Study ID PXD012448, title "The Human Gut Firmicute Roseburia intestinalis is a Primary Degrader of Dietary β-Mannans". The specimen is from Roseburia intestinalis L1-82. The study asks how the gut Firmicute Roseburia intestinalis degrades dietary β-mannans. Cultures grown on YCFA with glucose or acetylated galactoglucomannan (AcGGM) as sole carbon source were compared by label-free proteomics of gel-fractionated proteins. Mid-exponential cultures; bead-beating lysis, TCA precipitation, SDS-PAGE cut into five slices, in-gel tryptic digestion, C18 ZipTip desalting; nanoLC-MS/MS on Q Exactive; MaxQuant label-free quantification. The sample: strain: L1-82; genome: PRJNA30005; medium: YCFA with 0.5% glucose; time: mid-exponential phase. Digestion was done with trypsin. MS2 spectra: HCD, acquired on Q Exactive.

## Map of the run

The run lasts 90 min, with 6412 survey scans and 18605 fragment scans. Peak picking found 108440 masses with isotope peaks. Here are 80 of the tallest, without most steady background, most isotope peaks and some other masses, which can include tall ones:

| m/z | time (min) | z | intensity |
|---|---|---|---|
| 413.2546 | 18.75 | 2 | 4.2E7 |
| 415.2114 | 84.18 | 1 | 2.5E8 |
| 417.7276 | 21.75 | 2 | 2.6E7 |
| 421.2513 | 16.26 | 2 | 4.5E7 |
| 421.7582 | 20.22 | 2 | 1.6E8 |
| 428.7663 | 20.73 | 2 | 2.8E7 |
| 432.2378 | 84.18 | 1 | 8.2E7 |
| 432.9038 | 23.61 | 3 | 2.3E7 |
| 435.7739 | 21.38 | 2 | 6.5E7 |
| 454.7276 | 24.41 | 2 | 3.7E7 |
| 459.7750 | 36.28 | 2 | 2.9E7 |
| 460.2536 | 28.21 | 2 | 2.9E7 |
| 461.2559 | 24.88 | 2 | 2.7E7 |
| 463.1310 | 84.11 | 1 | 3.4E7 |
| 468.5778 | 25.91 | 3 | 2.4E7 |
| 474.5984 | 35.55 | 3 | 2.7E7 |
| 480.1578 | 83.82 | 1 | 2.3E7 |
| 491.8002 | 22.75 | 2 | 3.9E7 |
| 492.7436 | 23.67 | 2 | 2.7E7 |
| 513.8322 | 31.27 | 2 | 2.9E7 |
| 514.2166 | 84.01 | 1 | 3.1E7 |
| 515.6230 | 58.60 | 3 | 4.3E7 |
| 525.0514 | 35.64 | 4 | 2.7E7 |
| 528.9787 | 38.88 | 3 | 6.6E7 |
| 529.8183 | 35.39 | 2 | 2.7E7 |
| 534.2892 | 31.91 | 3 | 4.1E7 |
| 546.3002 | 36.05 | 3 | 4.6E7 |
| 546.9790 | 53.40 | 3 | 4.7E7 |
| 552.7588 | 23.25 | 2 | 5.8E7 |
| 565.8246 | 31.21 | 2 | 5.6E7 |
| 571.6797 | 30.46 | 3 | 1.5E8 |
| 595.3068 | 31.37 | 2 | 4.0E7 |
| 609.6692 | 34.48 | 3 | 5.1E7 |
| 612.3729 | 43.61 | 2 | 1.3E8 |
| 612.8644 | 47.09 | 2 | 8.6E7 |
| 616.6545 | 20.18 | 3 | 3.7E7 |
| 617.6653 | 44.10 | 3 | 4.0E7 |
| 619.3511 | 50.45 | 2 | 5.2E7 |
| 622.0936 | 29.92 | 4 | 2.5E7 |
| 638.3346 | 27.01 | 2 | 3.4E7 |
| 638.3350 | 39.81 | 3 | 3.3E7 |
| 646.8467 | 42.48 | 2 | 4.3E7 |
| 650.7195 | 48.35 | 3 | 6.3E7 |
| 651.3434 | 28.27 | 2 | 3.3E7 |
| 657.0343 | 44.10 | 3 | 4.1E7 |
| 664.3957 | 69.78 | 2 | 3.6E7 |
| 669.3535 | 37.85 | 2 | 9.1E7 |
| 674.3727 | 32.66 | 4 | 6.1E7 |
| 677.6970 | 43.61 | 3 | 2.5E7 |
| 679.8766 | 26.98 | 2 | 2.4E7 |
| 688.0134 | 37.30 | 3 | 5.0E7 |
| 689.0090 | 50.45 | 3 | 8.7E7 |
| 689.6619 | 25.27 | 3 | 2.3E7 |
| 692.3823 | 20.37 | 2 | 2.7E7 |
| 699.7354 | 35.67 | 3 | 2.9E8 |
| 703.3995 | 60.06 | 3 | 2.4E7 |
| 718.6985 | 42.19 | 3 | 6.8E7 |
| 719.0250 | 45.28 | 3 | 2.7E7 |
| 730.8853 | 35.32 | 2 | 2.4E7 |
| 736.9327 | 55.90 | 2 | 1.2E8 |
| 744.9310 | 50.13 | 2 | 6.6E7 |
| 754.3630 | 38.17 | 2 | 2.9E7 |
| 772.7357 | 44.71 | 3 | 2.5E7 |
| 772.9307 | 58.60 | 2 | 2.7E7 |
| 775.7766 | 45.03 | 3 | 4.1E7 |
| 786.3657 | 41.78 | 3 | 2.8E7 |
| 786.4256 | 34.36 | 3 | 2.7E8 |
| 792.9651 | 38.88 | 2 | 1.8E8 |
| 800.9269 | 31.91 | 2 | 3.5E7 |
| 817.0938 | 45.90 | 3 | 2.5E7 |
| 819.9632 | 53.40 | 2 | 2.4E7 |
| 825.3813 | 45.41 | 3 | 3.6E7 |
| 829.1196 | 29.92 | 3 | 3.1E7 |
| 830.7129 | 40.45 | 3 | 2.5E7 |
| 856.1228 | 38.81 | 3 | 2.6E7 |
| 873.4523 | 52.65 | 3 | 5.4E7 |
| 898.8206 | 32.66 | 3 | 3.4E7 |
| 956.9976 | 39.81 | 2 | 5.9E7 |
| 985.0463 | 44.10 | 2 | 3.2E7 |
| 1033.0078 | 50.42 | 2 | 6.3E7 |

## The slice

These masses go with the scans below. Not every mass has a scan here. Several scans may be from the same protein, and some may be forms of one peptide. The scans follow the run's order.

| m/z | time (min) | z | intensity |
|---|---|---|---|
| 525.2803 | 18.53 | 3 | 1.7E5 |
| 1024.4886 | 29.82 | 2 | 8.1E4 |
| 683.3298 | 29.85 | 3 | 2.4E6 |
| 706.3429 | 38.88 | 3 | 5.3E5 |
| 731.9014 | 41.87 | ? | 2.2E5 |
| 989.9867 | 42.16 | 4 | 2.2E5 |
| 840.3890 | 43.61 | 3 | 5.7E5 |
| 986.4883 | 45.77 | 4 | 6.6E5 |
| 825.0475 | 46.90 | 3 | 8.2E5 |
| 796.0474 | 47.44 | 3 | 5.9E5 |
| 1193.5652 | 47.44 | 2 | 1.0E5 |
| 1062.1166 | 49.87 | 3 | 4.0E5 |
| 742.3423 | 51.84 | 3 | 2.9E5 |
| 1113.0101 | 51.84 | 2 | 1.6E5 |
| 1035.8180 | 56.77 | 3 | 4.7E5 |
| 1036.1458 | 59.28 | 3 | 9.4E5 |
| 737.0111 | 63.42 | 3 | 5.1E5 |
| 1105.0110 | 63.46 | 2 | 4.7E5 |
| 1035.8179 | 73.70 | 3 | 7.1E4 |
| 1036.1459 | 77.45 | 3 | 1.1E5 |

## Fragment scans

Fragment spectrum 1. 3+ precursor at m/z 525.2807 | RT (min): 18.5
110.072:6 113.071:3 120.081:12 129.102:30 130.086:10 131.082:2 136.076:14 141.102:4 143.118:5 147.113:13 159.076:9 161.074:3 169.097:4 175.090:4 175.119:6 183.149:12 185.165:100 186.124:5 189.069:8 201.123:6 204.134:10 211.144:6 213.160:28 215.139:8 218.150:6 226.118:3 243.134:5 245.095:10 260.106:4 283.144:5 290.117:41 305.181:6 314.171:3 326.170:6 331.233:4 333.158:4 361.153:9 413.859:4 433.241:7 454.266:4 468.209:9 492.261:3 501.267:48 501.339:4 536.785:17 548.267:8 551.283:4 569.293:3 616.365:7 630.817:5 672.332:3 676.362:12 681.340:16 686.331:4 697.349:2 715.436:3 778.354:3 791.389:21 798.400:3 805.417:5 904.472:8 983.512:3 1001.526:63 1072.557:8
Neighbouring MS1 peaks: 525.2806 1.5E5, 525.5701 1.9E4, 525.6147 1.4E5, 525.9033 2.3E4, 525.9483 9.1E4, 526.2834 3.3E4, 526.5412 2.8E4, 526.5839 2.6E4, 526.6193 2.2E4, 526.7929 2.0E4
Ions assigned:
m/z 129.102: y1-H2O+
m/z 130.086: y1-NH3+
m/z 131.082: int. TG-CO
m/z 141.102: int. AP-CO
m/z 147.113: y1+
m/z 159.076: int. TG
m/z 161.074: int. GM-CO
m/z 169.097: int. AP
m/z 183.149: int. PI-CO
m/z 185.165: a2+
m/z 186.124: y2-H2O+
m/z 189.069: int. GM
m/z 201.123: int. VT
m/z 204.134: y2+
m/z 211.144: int. PI
m/z 213.160: b2+
m/z 260.106: int. GMA
m/z 290.117: int. TGM
m/z 305.181: y3+
m/z 326.170: int. PID
m/z 361.153: int. TGMA
m/z 433.241: y4+
m/z 454.266: int. PIDK
m/z 492.261: y9-H2O++
m/z 501.267: y9++
m/z 536.785: y10++
m/z 548.267: y5+
m/z 569.293: int. PIDKD
m/z 630.817: y12++
m/z 672.332: y13-H2O++
m/z 676.362: y6+
m/z 681.340: y13++
m/z 697.349: int. PIDKDQ
m/z 791.389: y7+
m/z 904.472: y8+
m/z 983.512: y9-H2O+
m/z 1001.526: y9+
m/z 1072.557: y10+
Assignment: LVTGMAPIDKDQTGK
Probability: 0.99
Protein: ABC transporter, substrate-binding protein, family 5 (RIL182_03276, C7G7D7)

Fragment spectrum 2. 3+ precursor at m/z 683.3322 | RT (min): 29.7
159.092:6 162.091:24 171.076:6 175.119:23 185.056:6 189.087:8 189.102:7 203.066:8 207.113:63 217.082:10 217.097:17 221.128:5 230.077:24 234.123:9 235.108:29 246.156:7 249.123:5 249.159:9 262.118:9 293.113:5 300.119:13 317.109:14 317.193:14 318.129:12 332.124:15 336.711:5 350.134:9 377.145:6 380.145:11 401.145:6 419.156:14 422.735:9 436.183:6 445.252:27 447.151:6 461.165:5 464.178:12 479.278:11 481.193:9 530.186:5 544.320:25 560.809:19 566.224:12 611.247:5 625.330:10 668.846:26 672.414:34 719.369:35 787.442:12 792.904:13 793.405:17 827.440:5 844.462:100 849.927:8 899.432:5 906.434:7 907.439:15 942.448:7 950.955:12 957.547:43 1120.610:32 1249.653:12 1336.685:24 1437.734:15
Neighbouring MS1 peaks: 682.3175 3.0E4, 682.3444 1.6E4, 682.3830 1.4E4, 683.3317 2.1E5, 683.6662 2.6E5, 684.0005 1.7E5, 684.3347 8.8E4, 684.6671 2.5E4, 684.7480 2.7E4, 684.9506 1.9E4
Ions assigned:
m/z 171.076: int. TS-H2O
m/z 175.119: y1+
m/z 185.056: int. SD-H2O
m/z 189.087: int. TS
m/z 203.066: int. SD
m/z 207.113: a2+
m/z 217.082: int. SE
m/z 217.097: b2-H2O+
m/z 221.128: int. FT-CO
m/z 230.077: int. DN
m/z 234.123: int. NF-CO
m/z 235.108: b2+
m/z 246.156: y2+
m/z 249.123: int. FT
m/z 262.118: int. NF
m/z 293.113: int. EY
m/z 300.119: int. TSE-H2O
m/z 317.109: int. SDN
m/z 317.193: y3+
m/z 318.129: int. TSE
m/z 332.124: b3-H2O+
m/z 336.711: y6++
m/z 350.134: b3+
m/z 377.145: int. DNF
m/z 380.145: int. SEY
m/z 422.735: y8++
m/z 436.183: a4+
m/z 445.252: y4+
m/z 447.151: b4-NH3+
m/z 464.178: b4+
m/z 479.278: y9++
m/z 481.193: int. TSEY
m/z 544.320: y5+
m/z 560.809: y10++
m/z 611.247: b5+
m/z 625.330: y11++
m/z 668.846: y12++
m/z 672.414: y6+
m/z 719.369: y13++
m/z 787.442: y7+
m/z 792.904: y14++
m/z 793.405: y14++ isotope
m/z 827.440: y8-NH3+
m/z 844.462: y8+
m/z 849.927: y15++
m/z 907.439: y16++
m/z 942.448: y17-NH3++
m/z 950.955: y17++
m/z 957.547: y9+
m/z 1120.610: y10+
m/z 1249.653: y11+
m/z 1336.685: y12+
m/z 1437.734: y13+
Assignment: FSDNFTSEYIGDKVQAAR
Probability: 0.99
Protein: ABC transporter, substrate-binding protein, family 5 (RIL182_03276, C7G7D7)

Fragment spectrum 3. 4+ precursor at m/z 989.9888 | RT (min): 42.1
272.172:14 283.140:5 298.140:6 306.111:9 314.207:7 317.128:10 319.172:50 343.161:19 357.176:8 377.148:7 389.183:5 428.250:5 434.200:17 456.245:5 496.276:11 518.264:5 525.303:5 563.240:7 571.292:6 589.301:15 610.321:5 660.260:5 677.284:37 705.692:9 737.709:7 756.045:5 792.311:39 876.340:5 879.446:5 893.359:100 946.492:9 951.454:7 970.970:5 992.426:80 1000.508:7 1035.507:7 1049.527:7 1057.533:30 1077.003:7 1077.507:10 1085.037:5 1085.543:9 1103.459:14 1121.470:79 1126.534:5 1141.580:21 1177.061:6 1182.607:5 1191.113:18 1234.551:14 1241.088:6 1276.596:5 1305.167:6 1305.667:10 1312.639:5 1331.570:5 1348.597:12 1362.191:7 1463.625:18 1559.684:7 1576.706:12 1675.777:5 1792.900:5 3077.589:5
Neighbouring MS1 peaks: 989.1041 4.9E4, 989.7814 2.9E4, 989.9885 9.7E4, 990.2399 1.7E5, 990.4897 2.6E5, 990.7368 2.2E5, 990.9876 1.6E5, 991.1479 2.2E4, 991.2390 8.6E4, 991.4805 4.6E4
Ions assigned:
m/z 283.140: int. NPA
m/z 306.111: int. TGM(+15.99)
m/z 314.207: b3+
m/z 319.172: y3+
m/z 343.161: int. LDN
m/z 357.176: int. IEN
m/z 377.148: int. TGM(+15.99)A
m/z 434.200: y4+
m/z 456.245: int. LDNL
m/z 496.276: int. PAVLD
m/z 518.264: b5+
m/z 525.303: b6-CH4SO+
m/z 563.240: y5+
m/z 571.292: b6-H2O+
m/z 589.301: b6+
m/z 610.321: int. PAVLDN
m/z 660.260: y6-NH3+
m/z 677.284: y6+
m/z 737.709: b20+++
m/z 792.311: y7+
m/z 876.340: y8-NH3+
m/z 879.446: b16++
m/z 893.359: y8+
m/z 992.426: y9+
m/z 1000.508: b18++
m/z 1057.533: b19++
m/z 1103.459: y10-H2O+
m/z 1121.470: y10+
m/z 1141.580: b21++
m/z 1182.607: b22-NH3++
m/z 1191.113: b22++
m/z 1234.551: y11+
m/z 1305.167: b24++
m/z 1305.667: b24++ isotope
m/z 1331.570: y12-NH3+
m/z 1348.597: y12+
m/z 1362.191: b25++
m/z 1463.625: y13+
m/z 1559.684: y14-NH3+
m/z 1576.706: y14+
m/z 1675.777: y15+
Assignment: LVTGM(+15.99)APIDKDQTGKWIENPAVLDNLEVTDNEDGSR
Probability: 0.99
Protein: ABC transporter, substrate-binding protein, family 5 (RIL182_03276, C7G7D7)

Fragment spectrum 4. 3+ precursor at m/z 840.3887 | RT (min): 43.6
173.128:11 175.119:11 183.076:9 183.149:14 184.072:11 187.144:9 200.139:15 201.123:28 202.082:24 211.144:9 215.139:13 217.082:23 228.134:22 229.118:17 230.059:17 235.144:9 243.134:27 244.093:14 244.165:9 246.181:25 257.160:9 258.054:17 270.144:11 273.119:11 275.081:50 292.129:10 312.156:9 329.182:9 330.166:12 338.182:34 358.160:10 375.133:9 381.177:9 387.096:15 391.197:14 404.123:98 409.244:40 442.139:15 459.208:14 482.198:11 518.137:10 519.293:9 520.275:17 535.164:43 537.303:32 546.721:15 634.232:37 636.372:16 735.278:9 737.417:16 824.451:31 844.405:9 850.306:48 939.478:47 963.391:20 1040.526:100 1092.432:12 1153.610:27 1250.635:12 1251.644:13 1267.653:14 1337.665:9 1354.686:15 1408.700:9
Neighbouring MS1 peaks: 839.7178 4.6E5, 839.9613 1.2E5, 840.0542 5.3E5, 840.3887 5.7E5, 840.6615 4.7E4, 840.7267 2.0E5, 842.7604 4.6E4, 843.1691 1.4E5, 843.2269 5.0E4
Ions assigned:
m/z 173.128: int. VT-CO
m/z 184.072: int. SN-H2O
m/z 187.144: int. LT-CO
m/z 200.139: int. NL-CO
m/z 201.123: int. VT
m/z 202.082: int. SN
m/z 215.139: int. LT
m/z 217.082: int. TD
m/z 228.134: int. NL
m/z 229.118: int. DL
m/z 243.134: int. LE
m/z 244.093: int. NE
m/z 246.181: y2+
m/z 258.054: b2-NH3+
m/z 273.119: int. ASN
m/z 275.081: b2+
m/z 292.129: int. QY
m/z 312.156: int. TDL-H2O
m/z 329.182: int. NLT
m/z 330.166: int. TDL
m/z 358.160: int. DLE
m/z 375.133: int. NEM
m/z 387.096: b3-NH3+
m/z 391.197: int. VQY
m/z 404.123: b3+
m/z 409.244: y3+
m/z 459.208: int. TDLE
m/z 518.137: b4-NH3+
m/z 519.293: y4-H2O+
m/z 520.275: y4-NH3+
m/z 535.164: b4+
m/z 537.303: y4+
m/z 634.232: b5+
m/z 636.372: y5+
m/z 735.278: b6+
m/z 737.417: y6+
m/z 824.451: y7+
m/z 850.306: b7+
m/z 939.478: y8+
m/z 963.391: b8+
m/z 1040.526: y9+
m/z 1092.432: b9+
m/z 1153.610: y10+
m/z 1250.635: y11-NH3+
m/z 1251.644: y11-NH3+ isotope
m/z 1267.653: y11+
m/z 1337.665: y12-NH3+
m/z 1354.686: y12+
m/z 1408.700: y13-NH3+
Assignment: C(+57.02)NEMVTDLEASNLTDSTVQYVK isolated at M+2
Probability: 0.99
Protein: ABC transporter, substrate-binding protein, family 5 (RIL182_03276, C7G7D7)

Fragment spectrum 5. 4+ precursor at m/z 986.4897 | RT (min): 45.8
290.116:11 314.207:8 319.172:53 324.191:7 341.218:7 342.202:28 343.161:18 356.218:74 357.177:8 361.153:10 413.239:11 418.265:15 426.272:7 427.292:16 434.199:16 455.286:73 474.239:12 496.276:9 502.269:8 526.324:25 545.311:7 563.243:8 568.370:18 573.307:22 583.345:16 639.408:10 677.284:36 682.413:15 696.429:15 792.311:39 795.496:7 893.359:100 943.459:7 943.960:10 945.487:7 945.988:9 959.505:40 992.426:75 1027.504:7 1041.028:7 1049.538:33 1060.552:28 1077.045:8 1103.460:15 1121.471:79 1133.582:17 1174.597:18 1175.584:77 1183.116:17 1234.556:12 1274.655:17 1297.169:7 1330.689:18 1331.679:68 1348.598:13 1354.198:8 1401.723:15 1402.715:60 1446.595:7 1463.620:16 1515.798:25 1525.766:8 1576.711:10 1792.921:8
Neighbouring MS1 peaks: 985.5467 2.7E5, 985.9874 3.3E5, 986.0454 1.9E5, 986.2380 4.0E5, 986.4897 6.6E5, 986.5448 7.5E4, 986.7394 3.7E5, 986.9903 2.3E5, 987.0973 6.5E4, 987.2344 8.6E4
Ions assigned:
m/z 290.116: int. TGM
m/z 314.207: b3+
m/z 319.172: y3+
m/z 324.191: int. LEV-H2O
m/z 342.202: int. LEV
m/z 343.161: int. LDN
m/z 357.177: int. IEN
m/z 361.153: int. TGMA
m/z 434.199: y4+
m/z 496.276: int. PAVLD
m/z 502.269: b5+
m/z 545.311: a6+
m/z 563.243: y5+
m/z 573.307: b6+
m/z 677.284: y6+
m/z 792.311: y7+
m/z 893.359: y8+
m/z 992.426: y9+
m/z 1041.028: b19-NH3++
m/z 1049.538: b19++
m/z 1103.460: y10-H2O+
m/z 1121.471: y10+
m/z 1133.582: b21++
m/z 1174.597: b22-NH3++
m/z 1183.116: b22++
m/z 1234.556: y11+
m/z 1297.169: b24++
m/z 1348.598: y12+
m/z 1354.198: b25++
m/z 1401.723: b26-H2O++
m/z 1446.595: y13-NH3+
m/z 1463.620: y13+
m/z 1576.711: y14+
Assignment: LVTGMAPIDKDQTGKWIENPAVLDNLEVTDNEDGSR isolated at M+2
Probability: 0.90
Protein: ABC transporter, substrate-binding protein, family 5 (RIL182_03276, C7G7D7)

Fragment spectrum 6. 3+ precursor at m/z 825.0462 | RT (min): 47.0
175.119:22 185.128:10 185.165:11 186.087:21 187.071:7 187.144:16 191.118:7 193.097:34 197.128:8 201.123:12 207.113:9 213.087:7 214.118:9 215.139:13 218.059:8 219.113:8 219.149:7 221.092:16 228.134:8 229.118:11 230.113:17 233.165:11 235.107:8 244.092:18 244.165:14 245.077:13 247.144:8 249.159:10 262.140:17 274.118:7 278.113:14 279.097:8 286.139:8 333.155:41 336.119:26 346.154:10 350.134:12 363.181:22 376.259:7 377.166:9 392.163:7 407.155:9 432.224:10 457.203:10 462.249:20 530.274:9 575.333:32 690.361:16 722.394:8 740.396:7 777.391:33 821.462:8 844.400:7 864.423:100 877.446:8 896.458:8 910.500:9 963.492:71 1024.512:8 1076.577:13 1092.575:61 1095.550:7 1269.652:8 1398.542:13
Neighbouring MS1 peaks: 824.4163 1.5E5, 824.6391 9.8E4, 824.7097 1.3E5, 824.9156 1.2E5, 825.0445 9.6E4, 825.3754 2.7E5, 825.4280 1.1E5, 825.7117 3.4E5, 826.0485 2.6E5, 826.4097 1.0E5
Ions assigned:
m/z 193.097: a2+
m/z 221.092: b2+
m/z 262.140: y2+
m/z 336.119: b3+
m/z 377.166: y3+
m/z 407.155: b4+
m/z 740.396: y6+
m/z 910.500: y8+
m/z 1269.652: y11-H2O+
Assignment: GYDAYLNGESDTFEGLHLIDDK isolated at M+1
Probability: 0.55
Runners-up: GYDAYLN(+0.98)GESDTFEGLHLIDDK - 0.35
Protein: ABC transporter, substrate-binding protein, family 5 (RIL182_03276, C7G7D7)

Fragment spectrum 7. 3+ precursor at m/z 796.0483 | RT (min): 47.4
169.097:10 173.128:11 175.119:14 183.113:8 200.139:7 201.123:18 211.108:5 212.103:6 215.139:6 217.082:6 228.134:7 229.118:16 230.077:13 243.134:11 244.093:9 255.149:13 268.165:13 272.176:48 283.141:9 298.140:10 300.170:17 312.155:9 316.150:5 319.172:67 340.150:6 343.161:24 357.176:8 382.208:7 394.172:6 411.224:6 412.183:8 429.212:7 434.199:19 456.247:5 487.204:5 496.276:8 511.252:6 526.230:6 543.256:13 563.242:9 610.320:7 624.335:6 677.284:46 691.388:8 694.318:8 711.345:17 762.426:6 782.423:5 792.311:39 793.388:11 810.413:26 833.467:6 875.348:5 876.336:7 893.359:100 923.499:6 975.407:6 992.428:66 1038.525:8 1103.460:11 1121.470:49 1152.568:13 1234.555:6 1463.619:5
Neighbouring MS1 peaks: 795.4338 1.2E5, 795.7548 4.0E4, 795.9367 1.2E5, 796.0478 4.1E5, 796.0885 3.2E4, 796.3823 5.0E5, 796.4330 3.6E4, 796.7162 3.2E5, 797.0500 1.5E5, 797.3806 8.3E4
Relative to scan 3, this peptide measures about 1570.80 Da lighter. Recurring here: that scan's y5+, y6+, y7+, y8+, y9+, y10+, y11+ and y13+.
Ions assigned:
m/z 169.097: int. PA
m/z 173.128: int. VT-CO
m/z 175.119: y1+
m/z 183.113: int. VT-H2O
m/z 200.139: int. NL-CO
m/z 201.123: int. VT
m/z 212.103: int. NP
m/z 215.139: int. IE-CO
m/z 217.082: int. TD
m/z 228.134: int. NL
m/z 229.118: int. LD
m/z 230.077: int. DN
m/z 243.134: int. IE
m/z 244.093: int. EN
m/z 268.165: int. PAV
m/z 272.176: a2+
m/z 283.141: int. NPA
m/z 298.140: int. VTD-H2O
m/z 300.170: b2+
m/z 316.150: int. VTD
m/z 319.172: y3+
m/z 343.161: int. LDN
m/z 357.176: int. IEN
m/z 382.208: int. NPAV
m/z 412.183: int. ENPA
m/z 429.212: b3+
m/z 434.199: y4+
m/z 456.247: int. LDNL
m/z 496.276: int. PAVLD
m/z 526.230: b4-NH3+
m/z 543.256: b4+
m/z 563.242: y5+
m/z 610.320: int. PAVLDN
m/z 677.284: y6+
m/z 694.318: b6-NH3+
m/z 711.345: b6+
m/z 782.423: a7+
m/z 792.311: y7+
m/z 793.388: b7-NH3+
m/z 810.413: b7+
m/z 875.348: y8-H2O+
m/z 876.336: y8-NH3+
m/z 893.359: y8+
m/z 923.499: b8+
m/z 975.407: y9-NH3+
m/z 992.428: y9+
m/z 1038.525: b9+
m/z 1103.460: y10-H2O+
m/z 1121.470: y10+
m/z 1152.568: b10+
m/z 1234.555: y11+
m/z 1463.619: y13+
Assignment: WIENPAVLDNLEVTDNEDGSR
Probability: 0.99
Protein: ABC transporter, substrate-binding protein, family 5 (RIL182_03276, C7G7D7)

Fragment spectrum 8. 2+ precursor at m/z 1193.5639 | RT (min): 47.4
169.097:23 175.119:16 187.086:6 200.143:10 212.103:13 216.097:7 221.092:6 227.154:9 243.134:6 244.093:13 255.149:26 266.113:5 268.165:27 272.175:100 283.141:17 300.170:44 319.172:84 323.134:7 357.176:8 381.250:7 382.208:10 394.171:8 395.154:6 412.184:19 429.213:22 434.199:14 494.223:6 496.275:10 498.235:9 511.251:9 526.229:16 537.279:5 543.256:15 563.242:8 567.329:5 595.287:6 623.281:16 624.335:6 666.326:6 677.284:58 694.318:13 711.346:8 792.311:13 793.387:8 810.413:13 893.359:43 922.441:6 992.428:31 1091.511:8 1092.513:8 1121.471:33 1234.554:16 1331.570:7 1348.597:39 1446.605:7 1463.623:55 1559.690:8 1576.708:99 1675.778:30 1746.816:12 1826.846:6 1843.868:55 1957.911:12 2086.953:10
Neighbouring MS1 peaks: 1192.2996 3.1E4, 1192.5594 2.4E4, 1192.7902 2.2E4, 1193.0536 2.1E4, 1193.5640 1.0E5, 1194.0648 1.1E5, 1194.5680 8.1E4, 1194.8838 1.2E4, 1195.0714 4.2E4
The same neutral mass as scan 7, at another charge and at about the same time. The peaks in common include that scan's y5+, y6+, y7+, y8+, y9+, y10+, y11+ and y13+.
Ions assigned:
m/z 169.097: int. PA
m/z 175.119: y1+
m/z 212.103: int. NP
m/z 216.097: int. EN-CO
m/z 243.134: int. IE
m/z 244.093: int. EN
m/z 268.165: int. PAV
m/z 272.175: a2+
m/z 283.141: int. NPA
m/z 300.170: b2+
m/z 319.172: y3+
m/z 357.176: int. IEN
m/z 381.250: int. PAVL
m/z 382.208: int. NPAV
m/z 412.184: int. ENPA
m/z 429.213: b3+
m/z 434.199: y4+
m/z 496.275: int. PAVLD
m/z 526.229: b4-NH3+
m/z 543.256: b4+
m/z 563.242: y5+
m/z 623.281: b5-NH3+
m/z 677.284: y6+
m/z 694.318: b6-NH3+
m/z 711.346: b6+
m/z 792.311: y7+
m/z 793.387: b7-NH3+
m/z 810.413: b7+
m/z 893.359: y8+
m/z 922.441: y17++
m/z 992.428: y9+
m/z 1091.511: y20-H2O++
m/z 1121.471: y10+
m/z 1234.554: y11+
m/z 1331.570: y12-NH3+
m/z 1348.597: y12+
m/z 1446.605: y13-NH3+
m/z 1463.623: y13+
m/z 1559.690: y14-NH3+
m/z 1576.708: y14+
m/z 1675.778: y15+
m/z 1746.816: y16+
m/z 1826.846: y17-NH3+
m/z 1843.868: y17+
m/z 1957.911: y18+
m/z 2086.953: y19+
Assignment: WIENPAVLDNLEVTDNEDGSR
Probability: 0.99
Protein: ABC transporter, substrate-binding protein, family 5 (RIL182_03276, C7G7D7)

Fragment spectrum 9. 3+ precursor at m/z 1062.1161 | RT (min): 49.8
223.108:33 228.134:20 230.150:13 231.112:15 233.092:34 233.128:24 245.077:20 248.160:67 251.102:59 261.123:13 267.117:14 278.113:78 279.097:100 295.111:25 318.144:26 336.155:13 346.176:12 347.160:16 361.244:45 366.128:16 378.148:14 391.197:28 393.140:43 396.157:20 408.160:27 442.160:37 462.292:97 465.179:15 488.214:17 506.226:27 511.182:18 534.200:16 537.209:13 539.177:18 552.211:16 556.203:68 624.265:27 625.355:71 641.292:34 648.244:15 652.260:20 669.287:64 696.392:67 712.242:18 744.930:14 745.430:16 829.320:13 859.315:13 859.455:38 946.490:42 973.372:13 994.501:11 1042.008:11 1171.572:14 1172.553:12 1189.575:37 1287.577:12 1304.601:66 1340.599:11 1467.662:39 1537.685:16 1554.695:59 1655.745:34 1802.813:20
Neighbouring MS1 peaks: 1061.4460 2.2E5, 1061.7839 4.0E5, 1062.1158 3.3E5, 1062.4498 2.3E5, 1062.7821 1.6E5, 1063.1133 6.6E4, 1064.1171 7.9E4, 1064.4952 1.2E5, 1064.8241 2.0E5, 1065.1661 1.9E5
Ions assigned:
m/z 228.134: int. NI
m/z 230.150: y2-H2O+
m/z 233.128: int. PY-CO
m/z 245.077: int. DE
m/z 248.160: y2+
m/z 251.102: a2+
m/z 261.123: int. PY
m/z 267.117: int. M(+15.99)F-CO
m/z 278.113: int. YN
m/z 279.097: b2+
m/z 295.111: int. M(+15.99)F
m/z 318.144: int. GPY
m/z 336.155: int. FTS
m/z 361.244: y3+
m/z 366.128: int. SYD
m/z 378.148: int. M(+15.99)FT-H2O
m/z 391.197: int. YNI
m/z 393.140: int. DYN
m/z 396.157: int. M(+15.99)FT
m/z 408.160: int. PYM(+15.99)
m/z 442.160: b3+
m/z 462.292: y4+
m/z 465.179: int. GPYM(+15.99)
m/z 506.226: int. DYNI
m/z 539.177: b4-NH3+
m/z 556.203: b4+
m/z 625.355: y5+
m/z 641.292: a5+
m/z 652.260: b5-NH3+
m/z 669.287: b5+
m/z 696.392: y6+
m/z 829.320: b6+
m/z 859.455: y7+
m/z 946.490: y8+
m/z 973.372: b8+
m/z 1171.572: y10-H2O+
m/z 1172.553: y10-NH3+
m/z 1189.575: y10+
m/z 1287.577: y11-NH3+
m/z 1304.601: y11+
m/z 1467.662: y12+
m/z 1554.695: y13+
m/z 1655.745: y14+
m/z 1802.813: y15+
Assignment: YDYNIC(+57.02)SGPYM(+15.99)FTSYDENSYAYTLTK isolated at M+2
Probability: 0.99
Protein: ABC transporter, substrate-binding protein, family 5 (RIL182_03276, C7G7D7)

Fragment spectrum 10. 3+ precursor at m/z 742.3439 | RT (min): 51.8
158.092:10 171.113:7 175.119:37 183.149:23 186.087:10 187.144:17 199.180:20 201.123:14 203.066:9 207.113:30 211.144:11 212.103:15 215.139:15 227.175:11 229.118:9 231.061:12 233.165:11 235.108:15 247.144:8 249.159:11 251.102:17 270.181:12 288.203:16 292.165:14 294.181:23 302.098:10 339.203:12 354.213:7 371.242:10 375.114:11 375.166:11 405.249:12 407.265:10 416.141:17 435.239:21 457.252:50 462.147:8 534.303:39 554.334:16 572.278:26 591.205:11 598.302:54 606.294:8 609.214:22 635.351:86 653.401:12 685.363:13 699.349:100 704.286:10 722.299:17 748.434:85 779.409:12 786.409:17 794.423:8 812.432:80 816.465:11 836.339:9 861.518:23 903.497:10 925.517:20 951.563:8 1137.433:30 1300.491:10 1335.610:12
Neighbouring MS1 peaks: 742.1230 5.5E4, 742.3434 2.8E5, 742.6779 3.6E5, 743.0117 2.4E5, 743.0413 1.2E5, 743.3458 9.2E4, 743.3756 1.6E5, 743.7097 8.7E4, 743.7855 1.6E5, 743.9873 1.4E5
Ions assigned:
m/z 158.092: y1-NH3+
m/z 175.119: y1+
m/z 207.113: a2+
m/z 235.108: b2+
m/z 288.203: y2+
m/z 302.098: int. ADD
m/z 371.242: y3-CH4SO+
m/z 375.114: int. DGSD
m/z 416.141: int. NADD
m/z 435.239: y3+
m/z 534.303: y4-CH4SO+
m/z 591.205: b6-H2O+
m/z 598.302: y4+
m/z 609.214: b6+
m/z 635.351: y5-CH4SO+
m/z 699.349: y5+
m/z 704.286: b7-H2O+
m/z 722.299: b7+
m/z 748.434: y6-CH4SO+
m/z 794.423: y6-H2O+
m/z 812.432: y6+
m/z 836.339: b8+
m/z 861.518: y7-CH4SO+
m/z 925.517: y7+
m/z 1137.433: b11+
m/z 1300.491: b12+
Assignment: FSDGSDINADDYLLTYM(+15.99)LR
Probability: 0.99
Protein: ABC transporter, substrate-binding protein, family 5 (RIL182_03276, C7G7D7)

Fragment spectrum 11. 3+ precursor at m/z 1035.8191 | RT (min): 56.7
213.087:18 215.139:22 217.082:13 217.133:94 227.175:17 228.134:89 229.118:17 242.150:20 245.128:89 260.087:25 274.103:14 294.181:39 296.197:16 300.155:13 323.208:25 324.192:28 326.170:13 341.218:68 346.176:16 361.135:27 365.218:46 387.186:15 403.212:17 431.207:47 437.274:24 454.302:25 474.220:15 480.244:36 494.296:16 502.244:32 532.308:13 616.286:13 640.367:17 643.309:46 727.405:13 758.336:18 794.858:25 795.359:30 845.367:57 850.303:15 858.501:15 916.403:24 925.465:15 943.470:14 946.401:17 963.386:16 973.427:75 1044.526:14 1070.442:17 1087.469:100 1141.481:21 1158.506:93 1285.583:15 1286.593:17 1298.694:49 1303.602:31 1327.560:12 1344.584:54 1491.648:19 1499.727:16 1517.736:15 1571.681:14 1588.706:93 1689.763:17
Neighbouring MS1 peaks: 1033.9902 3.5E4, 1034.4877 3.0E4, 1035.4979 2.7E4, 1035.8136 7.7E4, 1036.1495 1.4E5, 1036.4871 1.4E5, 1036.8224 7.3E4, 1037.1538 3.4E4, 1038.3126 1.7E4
Ions assigned:
m/z 215.139: int. IT
m/z 217.082: int. ES
m/z 217.133: int. PF-CO
m/z 227.175: int. IL
m/z 228.134: b2+
m/z 229.118: int. DI
m/z 245.128: int. PF
m/z 260.087: int. SGD
m/z 274.103: int. GES
m/z 294.181: y2+
m/z 300.155: int. LGE
m/z 323.208: b3-H2O+
m/z 324.192: b3-NH3+
m/z 341.218: b3+
m/z 346.176: int. TPF
m/z 361.135: int. GESS
m/z 365.218: y3+
m/z 387.186: int. LGES
m/z 431.207: int. PFW
m/z 437.274: b4-NH3+
m/z 454.302: b4+
m/z 480.244: y4+
m/z 494.296: b5-NH3+
m/z 502.244: int. PFWA
m/z 616.286: int. PFWAN
m/z 640.367: b6+
m/z 643.309: y5+
m/z 727.405: b7+
m/z 758.336: y6+
m/z 794.858: y14++
m/z 795.359: y14++ isotope
m/z 845.367: y7+
m/z 916.403: y8+
m/z 925.465: b9-H2O+
m/z 943.470: b9+
m/z 973.427: y9+
m/z 1044.526: b10+
m/z 1070.442: y10-NH3+
m/z 1087.469: y10+
m/z 1141.481: y11-NH3+
m/z 1158.506: y11+
m/z 1285.583: b13-H2O+
m/z 1286.593: b13-H2O+ isotope
m/z 1303.602: b13+
m/z 1327.560: y12-NH3+
m/z 1344.584: y12+
m/z 1491.648: y13+
m/z 1499.727: b15-H2O+
m/z 1517.736: b15+
m/z 1571.681: y14-NH3+
m/z 1588.706: y14+
m/z 1689.763: y15+
Assignment: QVILGESSETSGDITPFWANGASDYDAFK
Probability: 0.99
Protein: ABC transporter, substrate-binding protein, family 5 (RIL182_03276, C7G7D7)

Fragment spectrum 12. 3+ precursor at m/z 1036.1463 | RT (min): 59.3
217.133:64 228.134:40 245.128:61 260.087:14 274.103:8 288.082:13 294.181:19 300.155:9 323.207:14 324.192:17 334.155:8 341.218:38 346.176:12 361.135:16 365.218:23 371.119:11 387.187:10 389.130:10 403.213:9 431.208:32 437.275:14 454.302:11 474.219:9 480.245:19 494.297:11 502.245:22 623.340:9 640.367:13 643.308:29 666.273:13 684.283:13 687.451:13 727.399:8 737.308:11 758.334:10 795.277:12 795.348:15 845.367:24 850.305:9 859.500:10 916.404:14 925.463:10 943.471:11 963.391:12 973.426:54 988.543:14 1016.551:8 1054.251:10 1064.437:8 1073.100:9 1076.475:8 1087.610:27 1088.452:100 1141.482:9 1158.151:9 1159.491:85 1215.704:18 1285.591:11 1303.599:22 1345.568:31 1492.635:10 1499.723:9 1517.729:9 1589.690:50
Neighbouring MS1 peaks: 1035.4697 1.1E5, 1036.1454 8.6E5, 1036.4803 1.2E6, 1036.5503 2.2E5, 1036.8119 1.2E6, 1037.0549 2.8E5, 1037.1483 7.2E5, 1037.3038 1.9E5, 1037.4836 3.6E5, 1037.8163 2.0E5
Against scan 11, this peptide measures about 0.98 Da heavier. Recurring here: that scan's y2+, y3+, y4+, y5+, y6+, y7+, y8+ and y9+. Shifted by that mass: scan 11's y10+ to 1088.452, y11+ to 1159.491, y12+ to 1345.568, y13+ to 1492.635, y14+ to 1589.690.
Ions assigned:
m/z 217.133: int. PF-CO
m/z 228.134: b2+
m/z 245.128: int. PF
m/z 260.087: int. SGD
m/z 274.103: int. GES
m/z 294.181: y2+
m/z 300.155: int. LGE
m/z 323.207: b3-H2O+
m/z 324.192: b3-NH3+
m/z 334.155: int. FW
m/z 341.218: b3+
m/z 346.176: int. TPF
m/z 361.135: int. GESS
m/z 365.218: y3+
m/z 387.187: int. LGES
m/z 431.208: int. PFW
m/z 437.275: b4-NH3+
m/z 454.302: b4+
m/z 480.245: y4+
m/z 494.297: b5-NH3+
m/z 502.245: int. PFWA
m/z 623.340: b6-NH3+
m/z 640.367: b6+
m/z 643.308: y5+
m/z 727.399: b7+
m/z 758.334: y6+
m/z 795.348: y14++
m/z 845.367: y7+
m/z 916.404: y8+
m/z 925.463: b9-H2O+
m/z 943.471: b9+
m/z 973.426: y9+
m/z 1088.452: y10+
m/z 1141.482: y11-H2O+
m/z 1159.491: y11+
m/z 1285.591: b13-H2O+
m/z 1303.599: b13+
m/z 1345.568: y12+
m/z 1492.635: y13+
m/z 1499.723: b15-H2O+
m/z 1517.729: b15+
m/z 1589.690: y14+
Assignment: QVILGESSETSGDITPFWAN(+0.98)GASDYDAFK
Probability: 0.99
Protein: ABC transporter, substrate-binding protein, family 5 (RIL182_03276, C7G7D7)

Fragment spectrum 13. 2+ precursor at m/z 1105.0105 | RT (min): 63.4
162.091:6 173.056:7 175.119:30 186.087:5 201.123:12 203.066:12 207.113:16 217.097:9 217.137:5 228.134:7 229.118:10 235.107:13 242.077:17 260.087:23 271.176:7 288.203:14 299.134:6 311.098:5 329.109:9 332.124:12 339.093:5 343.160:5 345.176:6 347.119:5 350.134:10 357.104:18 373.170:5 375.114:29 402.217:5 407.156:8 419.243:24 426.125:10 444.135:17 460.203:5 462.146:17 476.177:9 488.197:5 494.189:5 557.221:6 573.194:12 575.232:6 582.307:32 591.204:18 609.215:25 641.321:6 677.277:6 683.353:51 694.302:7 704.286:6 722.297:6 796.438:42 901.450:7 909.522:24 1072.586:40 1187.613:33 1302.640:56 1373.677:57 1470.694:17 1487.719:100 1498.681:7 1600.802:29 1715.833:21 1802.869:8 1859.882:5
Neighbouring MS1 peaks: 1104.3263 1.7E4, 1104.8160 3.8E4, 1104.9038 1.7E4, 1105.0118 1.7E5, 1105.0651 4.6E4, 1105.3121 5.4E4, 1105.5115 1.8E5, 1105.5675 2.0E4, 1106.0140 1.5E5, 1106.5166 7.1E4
Relative to scan 10, the neutral mass is about 16.00 Da lighter. Recurring here: scan 10's b2+, b6+, b7+, y1+ and y2+. Shifted by that mass: that scan's y3+ to 419.243, y4+ to 582.307, y5+ to 683.353, y6+ to 796.438, y7+ to 909.522.
Ions assigned:
m/z 173.056: int. DG
m/z 175.119: y1+
m/z 186.087: int. NA
m/z 201.123: int. DI-CO
m/z 203.066: int. SD
m/z 207.113: a2+
m/z 217.097: b2-H2O+
m/z 228.134: int. IN
m/z 229.118: int. DI
m/z 235.107: b2+
m/z 242.077: int. SDG-H2O
m/z 260.087: int. SDG
m/z 271.176: y2-NH3+
m/z 288.203: y2+
m/z 332.124: b3-H2O+
m/z 343.160: int. DIN
m/z 347.119: int. SDGS
m/z 350.134: b3+
m/z 373.170: int. GSDI
m/z 375.114: int. DGSD
m/z 402.217: y3-NH3+
m/z 407.156: b4+
m/z 419.243: y3+
m/z 476.177: b5-H2O+
m/z 494.189: b5+
m/z 582.307: y4+
m/z 591.204: b6-H2O+
m/z 609.215: b6+
m/z 683.353: y5+
m/z 694.302: a7+
m/z 704.286: b7-H2O+
m/z 722.297: b7+
m/z 796.438: y6+
m/z 909.522: y7+
m/z 1072.586: y8+
m/z 1187.613: y9+
m/z 1302.640: y10+
m/z 1373.677: y11+
m/z 1470.694: y12-NH3+
m/z 1487.719: y12+
m/z 1600.802: y13+
m/z 1715.833: y14+
m/z 1802.869: y15+
m/z 1859.882: y16+
Assignment: FSDGSDINADDYLLTYMLR
Probability: 0.99
Protein: ABC transporter, substrate-binding protein, family 5 (RIL182_03276, C7G7D7)

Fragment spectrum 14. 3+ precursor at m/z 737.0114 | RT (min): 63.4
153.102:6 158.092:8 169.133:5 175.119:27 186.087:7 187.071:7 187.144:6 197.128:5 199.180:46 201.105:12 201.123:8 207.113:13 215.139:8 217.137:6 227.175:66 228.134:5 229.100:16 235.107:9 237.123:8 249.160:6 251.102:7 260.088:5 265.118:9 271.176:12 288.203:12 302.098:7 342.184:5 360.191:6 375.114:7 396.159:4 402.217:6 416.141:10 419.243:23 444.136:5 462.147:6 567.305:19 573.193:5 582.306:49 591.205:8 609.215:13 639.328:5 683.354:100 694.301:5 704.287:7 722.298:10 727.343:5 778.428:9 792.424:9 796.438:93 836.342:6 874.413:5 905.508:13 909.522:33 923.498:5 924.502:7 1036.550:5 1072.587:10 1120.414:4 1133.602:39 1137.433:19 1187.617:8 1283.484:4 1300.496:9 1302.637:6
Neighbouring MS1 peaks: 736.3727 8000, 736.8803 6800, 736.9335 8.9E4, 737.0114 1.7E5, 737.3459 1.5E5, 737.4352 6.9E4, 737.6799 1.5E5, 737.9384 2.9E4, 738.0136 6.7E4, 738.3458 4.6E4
The same neutral mass as scan 13, at another charge and at about the same time. The peaks in common include that scan's y3+, y4+, y5+, y6+, y7+, y8+, y9+ and y10+.
Ions assigned:
m/z 158.092: y1-NH3+
m/z 175.119: y1+
m/z 186.087: int. NA
m/z 187.071: int. AD
m/z 187.144: int. LT-CO
m/z 197.128: int. LT-H2O
m/z 207.113: a2+
m/z 215.139: int. LT
m/z 228.134: int. IN
m/z 235.107: b2+
m/z 237.123: int. TY-CO
m/z 260.088: int. SDG
m/z 265.118: int. TY
m/z 271.176: y2-NH3+
m/z 288.203: y2+
m/z 302.098: int. ADD
m/z 342.184: y5++
m/z 375.114: int. DGSD
m/z 396.159: int. TYM
m/z 402.217: y3-NH3+
m/z 416.141: int. NADD
m/z 419.243: y3+
m/z 582.306: y4+
m/z 591.205: b6-H2O+
m/z 609.215: b6+
m/z 683.354: y5+
m/z 694.301: a7+
m/z 704.287: b7-H2O+
m/z 722.298: b7+
m/z 778.428: y6-H2O+
m/z 796.438: y6+
m/z 836.342: b8+
m/z 909.522: y7+
m/z 1072.587: y8+
m/z 1120.414: b11-NH3+
m/z 1137.433: b11+
m/z 1187.617: y9+
m/z 1300.496: b12+
m/z 1302.637: y10+
Assignment: FSDGSDINADDYLLTYMLR
Probability: 0.99
Protein: ABC transporter, substrate-binding protein, family 5 (RIL182_03276, C7G7D7)
Probable second peptide in the scan: ILIPMINEAAFIK [z=2] - b2+ 227.175, y7+ 792.424, y8+ 905.508, y9+ 1036.550, y10+ 1133.602

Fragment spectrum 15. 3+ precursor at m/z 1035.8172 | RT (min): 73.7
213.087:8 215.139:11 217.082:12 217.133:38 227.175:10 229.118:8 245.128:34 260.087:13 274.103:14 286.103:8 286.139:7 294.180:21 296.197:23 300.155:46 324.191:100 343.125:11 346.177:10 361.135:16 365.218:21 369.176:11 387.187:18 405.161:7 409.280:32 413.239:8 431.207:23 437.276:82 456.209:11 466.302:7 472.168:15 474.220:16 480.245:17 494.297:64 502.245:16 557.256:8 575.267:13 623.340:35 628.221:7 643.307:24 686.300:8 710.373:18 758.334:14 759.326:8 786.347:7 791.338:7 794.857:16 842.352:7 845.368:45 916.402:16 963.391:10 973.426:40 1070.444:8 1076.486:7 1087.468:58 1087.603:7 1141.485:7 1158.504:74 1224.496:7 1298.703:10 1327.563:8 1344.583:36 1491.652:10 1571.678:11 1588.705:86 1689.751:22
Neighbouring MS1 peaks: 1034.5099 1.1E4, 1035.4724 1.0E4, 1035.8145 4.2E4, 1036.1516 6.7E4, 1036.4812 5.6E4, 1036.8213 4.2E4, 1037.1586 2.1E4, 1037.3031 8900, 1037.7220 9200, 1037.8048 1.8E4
Same precursor as scan 11, but 17 min later. The peaks in common include scan 11's y9+, y10+, y11+, y12+, y13+, y14+, y14++ and y15+.
Ions assigned:
m/z 215.139: int. IT
m/z 217.082: int. ES
m/z 217.133: int. PF-CO
m/z 227.175: int. IL
m/z 229.118: int. DI
m/z 245.128: int. PF
m/z 260.087: int. SGD
m/z 274.103: int. GES
m/z 286.139: int. GDI
m/z 294.180: y2+
m/z 300.155: int. LGE
m/z 324.191: b3-NH3+
m/z 346.177: int. TPF
m/z 361.135: int. GESS
m/z 365.218: y3+
m/z 387.187: int. LGES
m/z 405.161: int. SSET
m/z 413.239: int. ILGE
m/z 431.207: int. PFW
m/z 437.276: b4-NH3+
m/z 480.245: y4+
m/z 494.297: b5-NH3+
m/z 502.245: int. PFWA
m/z 623.340: b6-NH3+
m/z 643.307: y5+
m/z 710.373: b7-NH3+
m/z 758.334: y6+
m/z 786.347: y14-NH3++
m/z 794.857: y14++
m/z 845.368: y7+
m/z 916.402: y8+
m/z 973.426: y9+
m/z 1070.444: y10-NH3+
m/z 1087.468: y10+
m/z 1141.485: y11-NH3+
m/z 1158.504: y11+
m/z 1327.563: y12-NH3+
m/z 1344.583: y12+
m/z 1491.652: y13+
m/z 1571.678: y14-NH3+
m/z 1588.705: y14+
m/z 1689.751: y15+
Assignment: QVILGESSETSGDITPFWANGASDYDAFK
Probability: 0.99
Protein: ABC transporter, substrate-binding protein, family 5 (RIL182_03276, C7G7D7)

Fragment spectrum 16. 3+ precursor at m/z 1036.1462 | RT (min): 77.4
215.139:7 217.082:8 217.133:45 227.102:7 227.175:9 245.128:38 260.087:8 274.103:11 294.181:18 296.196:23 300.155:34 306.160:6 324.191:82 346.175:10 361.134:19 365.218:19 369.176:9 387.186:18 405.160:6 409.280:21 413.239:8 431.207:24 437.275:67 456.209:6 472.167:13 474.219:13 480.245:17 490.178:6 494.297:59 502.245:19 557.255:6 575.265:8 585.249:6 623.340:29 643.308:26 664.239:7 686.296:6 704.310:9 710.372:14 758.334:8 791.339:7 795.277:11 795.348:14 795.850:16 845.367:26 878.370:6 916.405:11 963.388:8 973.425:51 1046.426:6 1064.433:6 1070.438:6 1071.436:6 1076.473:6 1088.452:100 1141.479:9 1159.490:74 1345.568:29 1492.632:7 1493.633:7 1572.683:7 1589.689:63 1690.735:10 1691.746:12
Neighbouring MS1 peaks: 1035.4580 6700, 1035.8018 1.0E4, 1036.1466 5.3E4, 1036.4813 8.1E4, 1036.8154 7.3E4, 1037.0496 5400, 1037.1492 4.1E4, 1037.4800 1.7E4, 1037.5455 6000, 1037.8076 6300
Same precursor as scan 12, but 18 min later. Shared peaks include that scan's y8+, y9+, y10+, y11+, y12+, y13+, y14+ and y14++.
Ions assigned:
m/z 215.139: int. IT
m/z 217.082: int. ES
m/z 217.133: int. PF-CO
m/z 227.175: int. IL
m/z 245.128: int. PF
m/z 260.087: int. SGD
m/z 274.103: int. GES
m/z 294.181: y2+
m/z 300.155: int. LGE
m/z 324.191: b3-NH3+
m/z 346.175: int. TPF
m/z 361.134: int. GESS
m/z 365.218: y3+
m/z 387.186: int. LGES
m/z 405.160: int. SSET
m/z 413.239: int. ILGE
m/z 431.207: int. PFW
m/z 437.275: b4-NH3+
m/z 480.245: y4+
m/z 494.297: b5-NH3+
m/z 502.245: int. PFWA
m/z 623.340: b6-NH3+
m/z 643.308: y5+
m/z 710.372: b7-NH3+
m/z 758.334: y6+
m/z 795.348: y14++
m/z 795.850: y14++ isotope
m/z 845.367: y7+
m/z 916.405: y8+
m/z 973.425: y9+
m/z 1070.438: y10-H2O+
m/z 1071.436: y10-H2O+ isotope
m/z 1088.452: y10+
m/z 1141.479: y11-H2O+
m/z 1159.490: y11+
m/z 1345.568: y12+
m/z 1492.632: y13+
m/z 1493.633: y13+ isotope
m/z 1589.689: y14+
m/z 1690.735: y15+
m/z 1691.746: y15+ isotope
Assignment: QVILGESSETSGDITPFWAN(+0.98)GASDYDAFK
Probability: 0.99
Protein: ABC transporter, substrate-binding protein, family 5 (RIL182_03276, C7G7D7)

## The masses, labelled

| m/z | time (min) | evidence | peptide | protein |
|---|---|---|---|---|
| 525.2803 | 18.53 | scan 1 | LVTGMAPIDKDQTGK | ABC transporter, substrate-binding protein, family 5 (C7G7D7) |
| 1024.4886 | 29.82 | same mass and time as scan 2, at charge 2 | FSDNFTSEYIGDKVQAAR | ABC transporter, substrate-binding protein, family 5 (C7G7D7) |
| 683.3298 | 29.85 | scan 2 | FSDNFTSEYIGDKVQAAR | ABC transporter, substrate-binding protein, family 5 (C7G7D7) |
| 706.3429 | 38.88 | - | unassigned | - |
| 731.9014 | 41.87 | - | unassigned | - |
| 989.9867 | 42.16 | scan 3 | LVTGM(+15.99)APIDKDQTGKWIENPAVLDNLEVTDNEDGSR | ABC transporter, substrate-binding protein, family 5 (C7G7D7) |
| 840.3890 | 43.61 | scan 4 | C(+57.02)NEMVTDLEASNLTDSTVQYVK isolated at M+2 | ABC transporter, substrate-binding protein, family 5 (C7G7D7) |
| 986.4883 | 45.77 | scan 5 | LVTGMAPIDKDQTGKWIENPAVLDNLEVTDNEDGSR isolated at M+2 | ABC transporter, substrate-binding protein, family 5 (C7G7D7) |
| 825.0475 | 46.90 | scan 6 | GYDAYLNGESDTFEGLHLIDDK isolated at M+1 (uncertain) | ABC transporter, substrate-binding protein, family 5 (C7G7D7) |
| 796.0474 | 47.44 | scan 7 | WIENPAVLDNLEVTDNEDGSR | ABC transporter, substrate-binding protein, family 5 (C7G7D7) |
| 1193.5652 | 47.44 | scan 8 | WIENPAVLDNLEVTDNEDGSR | ABC transporter, substrate-binding protein, family 5 (C7G7D7) |
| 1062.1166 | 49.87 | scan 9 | YDYNIC(+57.02)SGPYM(+15.99)FTSYDENSYAYTLTK isolated at M+2 | ABC transporter, substrate-binding protein, family 5 (C7G7D7) |
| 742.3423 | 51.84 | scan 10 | FSDGSDINADDYLLTYM(+15.99)LR | ABC transporter, substrate-binding protein, family 5 (C7G7D7) |
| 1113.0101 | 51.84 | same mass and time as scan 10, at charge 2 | FSDGSDINADDYLLTYM(+15.99)LR | ABC transporter, substrate-binding protein, family 5 (C7G7D7) |
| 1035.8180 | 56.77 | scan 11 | QVILGESSETSGDITPFWANGASDYDAFK | ABC transporter, substrate-binding protein, family 5 (C7G7D7) |
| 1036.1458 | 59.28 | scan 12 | QVILGESSETSGDITPFWAN(+0.98)GASDYDAFK | ABC transporter, substrate-binding protein, family 5 (C7G7D7) |
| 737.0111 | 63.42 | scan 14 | FSDGSDINADDYLLTYMLR | ABC transporter, substrate-binding protein, family 5 (C7G7D7) |
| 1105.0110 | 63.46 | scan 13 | FSDGSDINADDYLLTYMLR | ABC transporter, substrate-binding protein, family 5 (C7G7D7) |
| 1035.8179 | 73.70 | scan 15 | QVILGESSETSGDITPFWANGASDYDAFK | ABC transporter, substrate-binding protein, family 5 (C7G7D7) |
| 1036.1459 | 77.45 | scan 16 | QVILGESSETSGDITPFWAN(+0.98)GASDYDAFK | ABC transporter, substrate-binding protein, family 5 (C7G7D7) |

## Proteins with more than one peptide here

- Scans 1, 2, 3, 4, 5, 6, 7, 8, 9, 10, 11, 12, 13, 14, 15 and 16: 9 peptides of ABC transporter, substrate-binding protein, family 5 (RIL182_03276, C7G7D7). These scans cover residues 64-128, 140-202 and 248-291 of its 638 residues.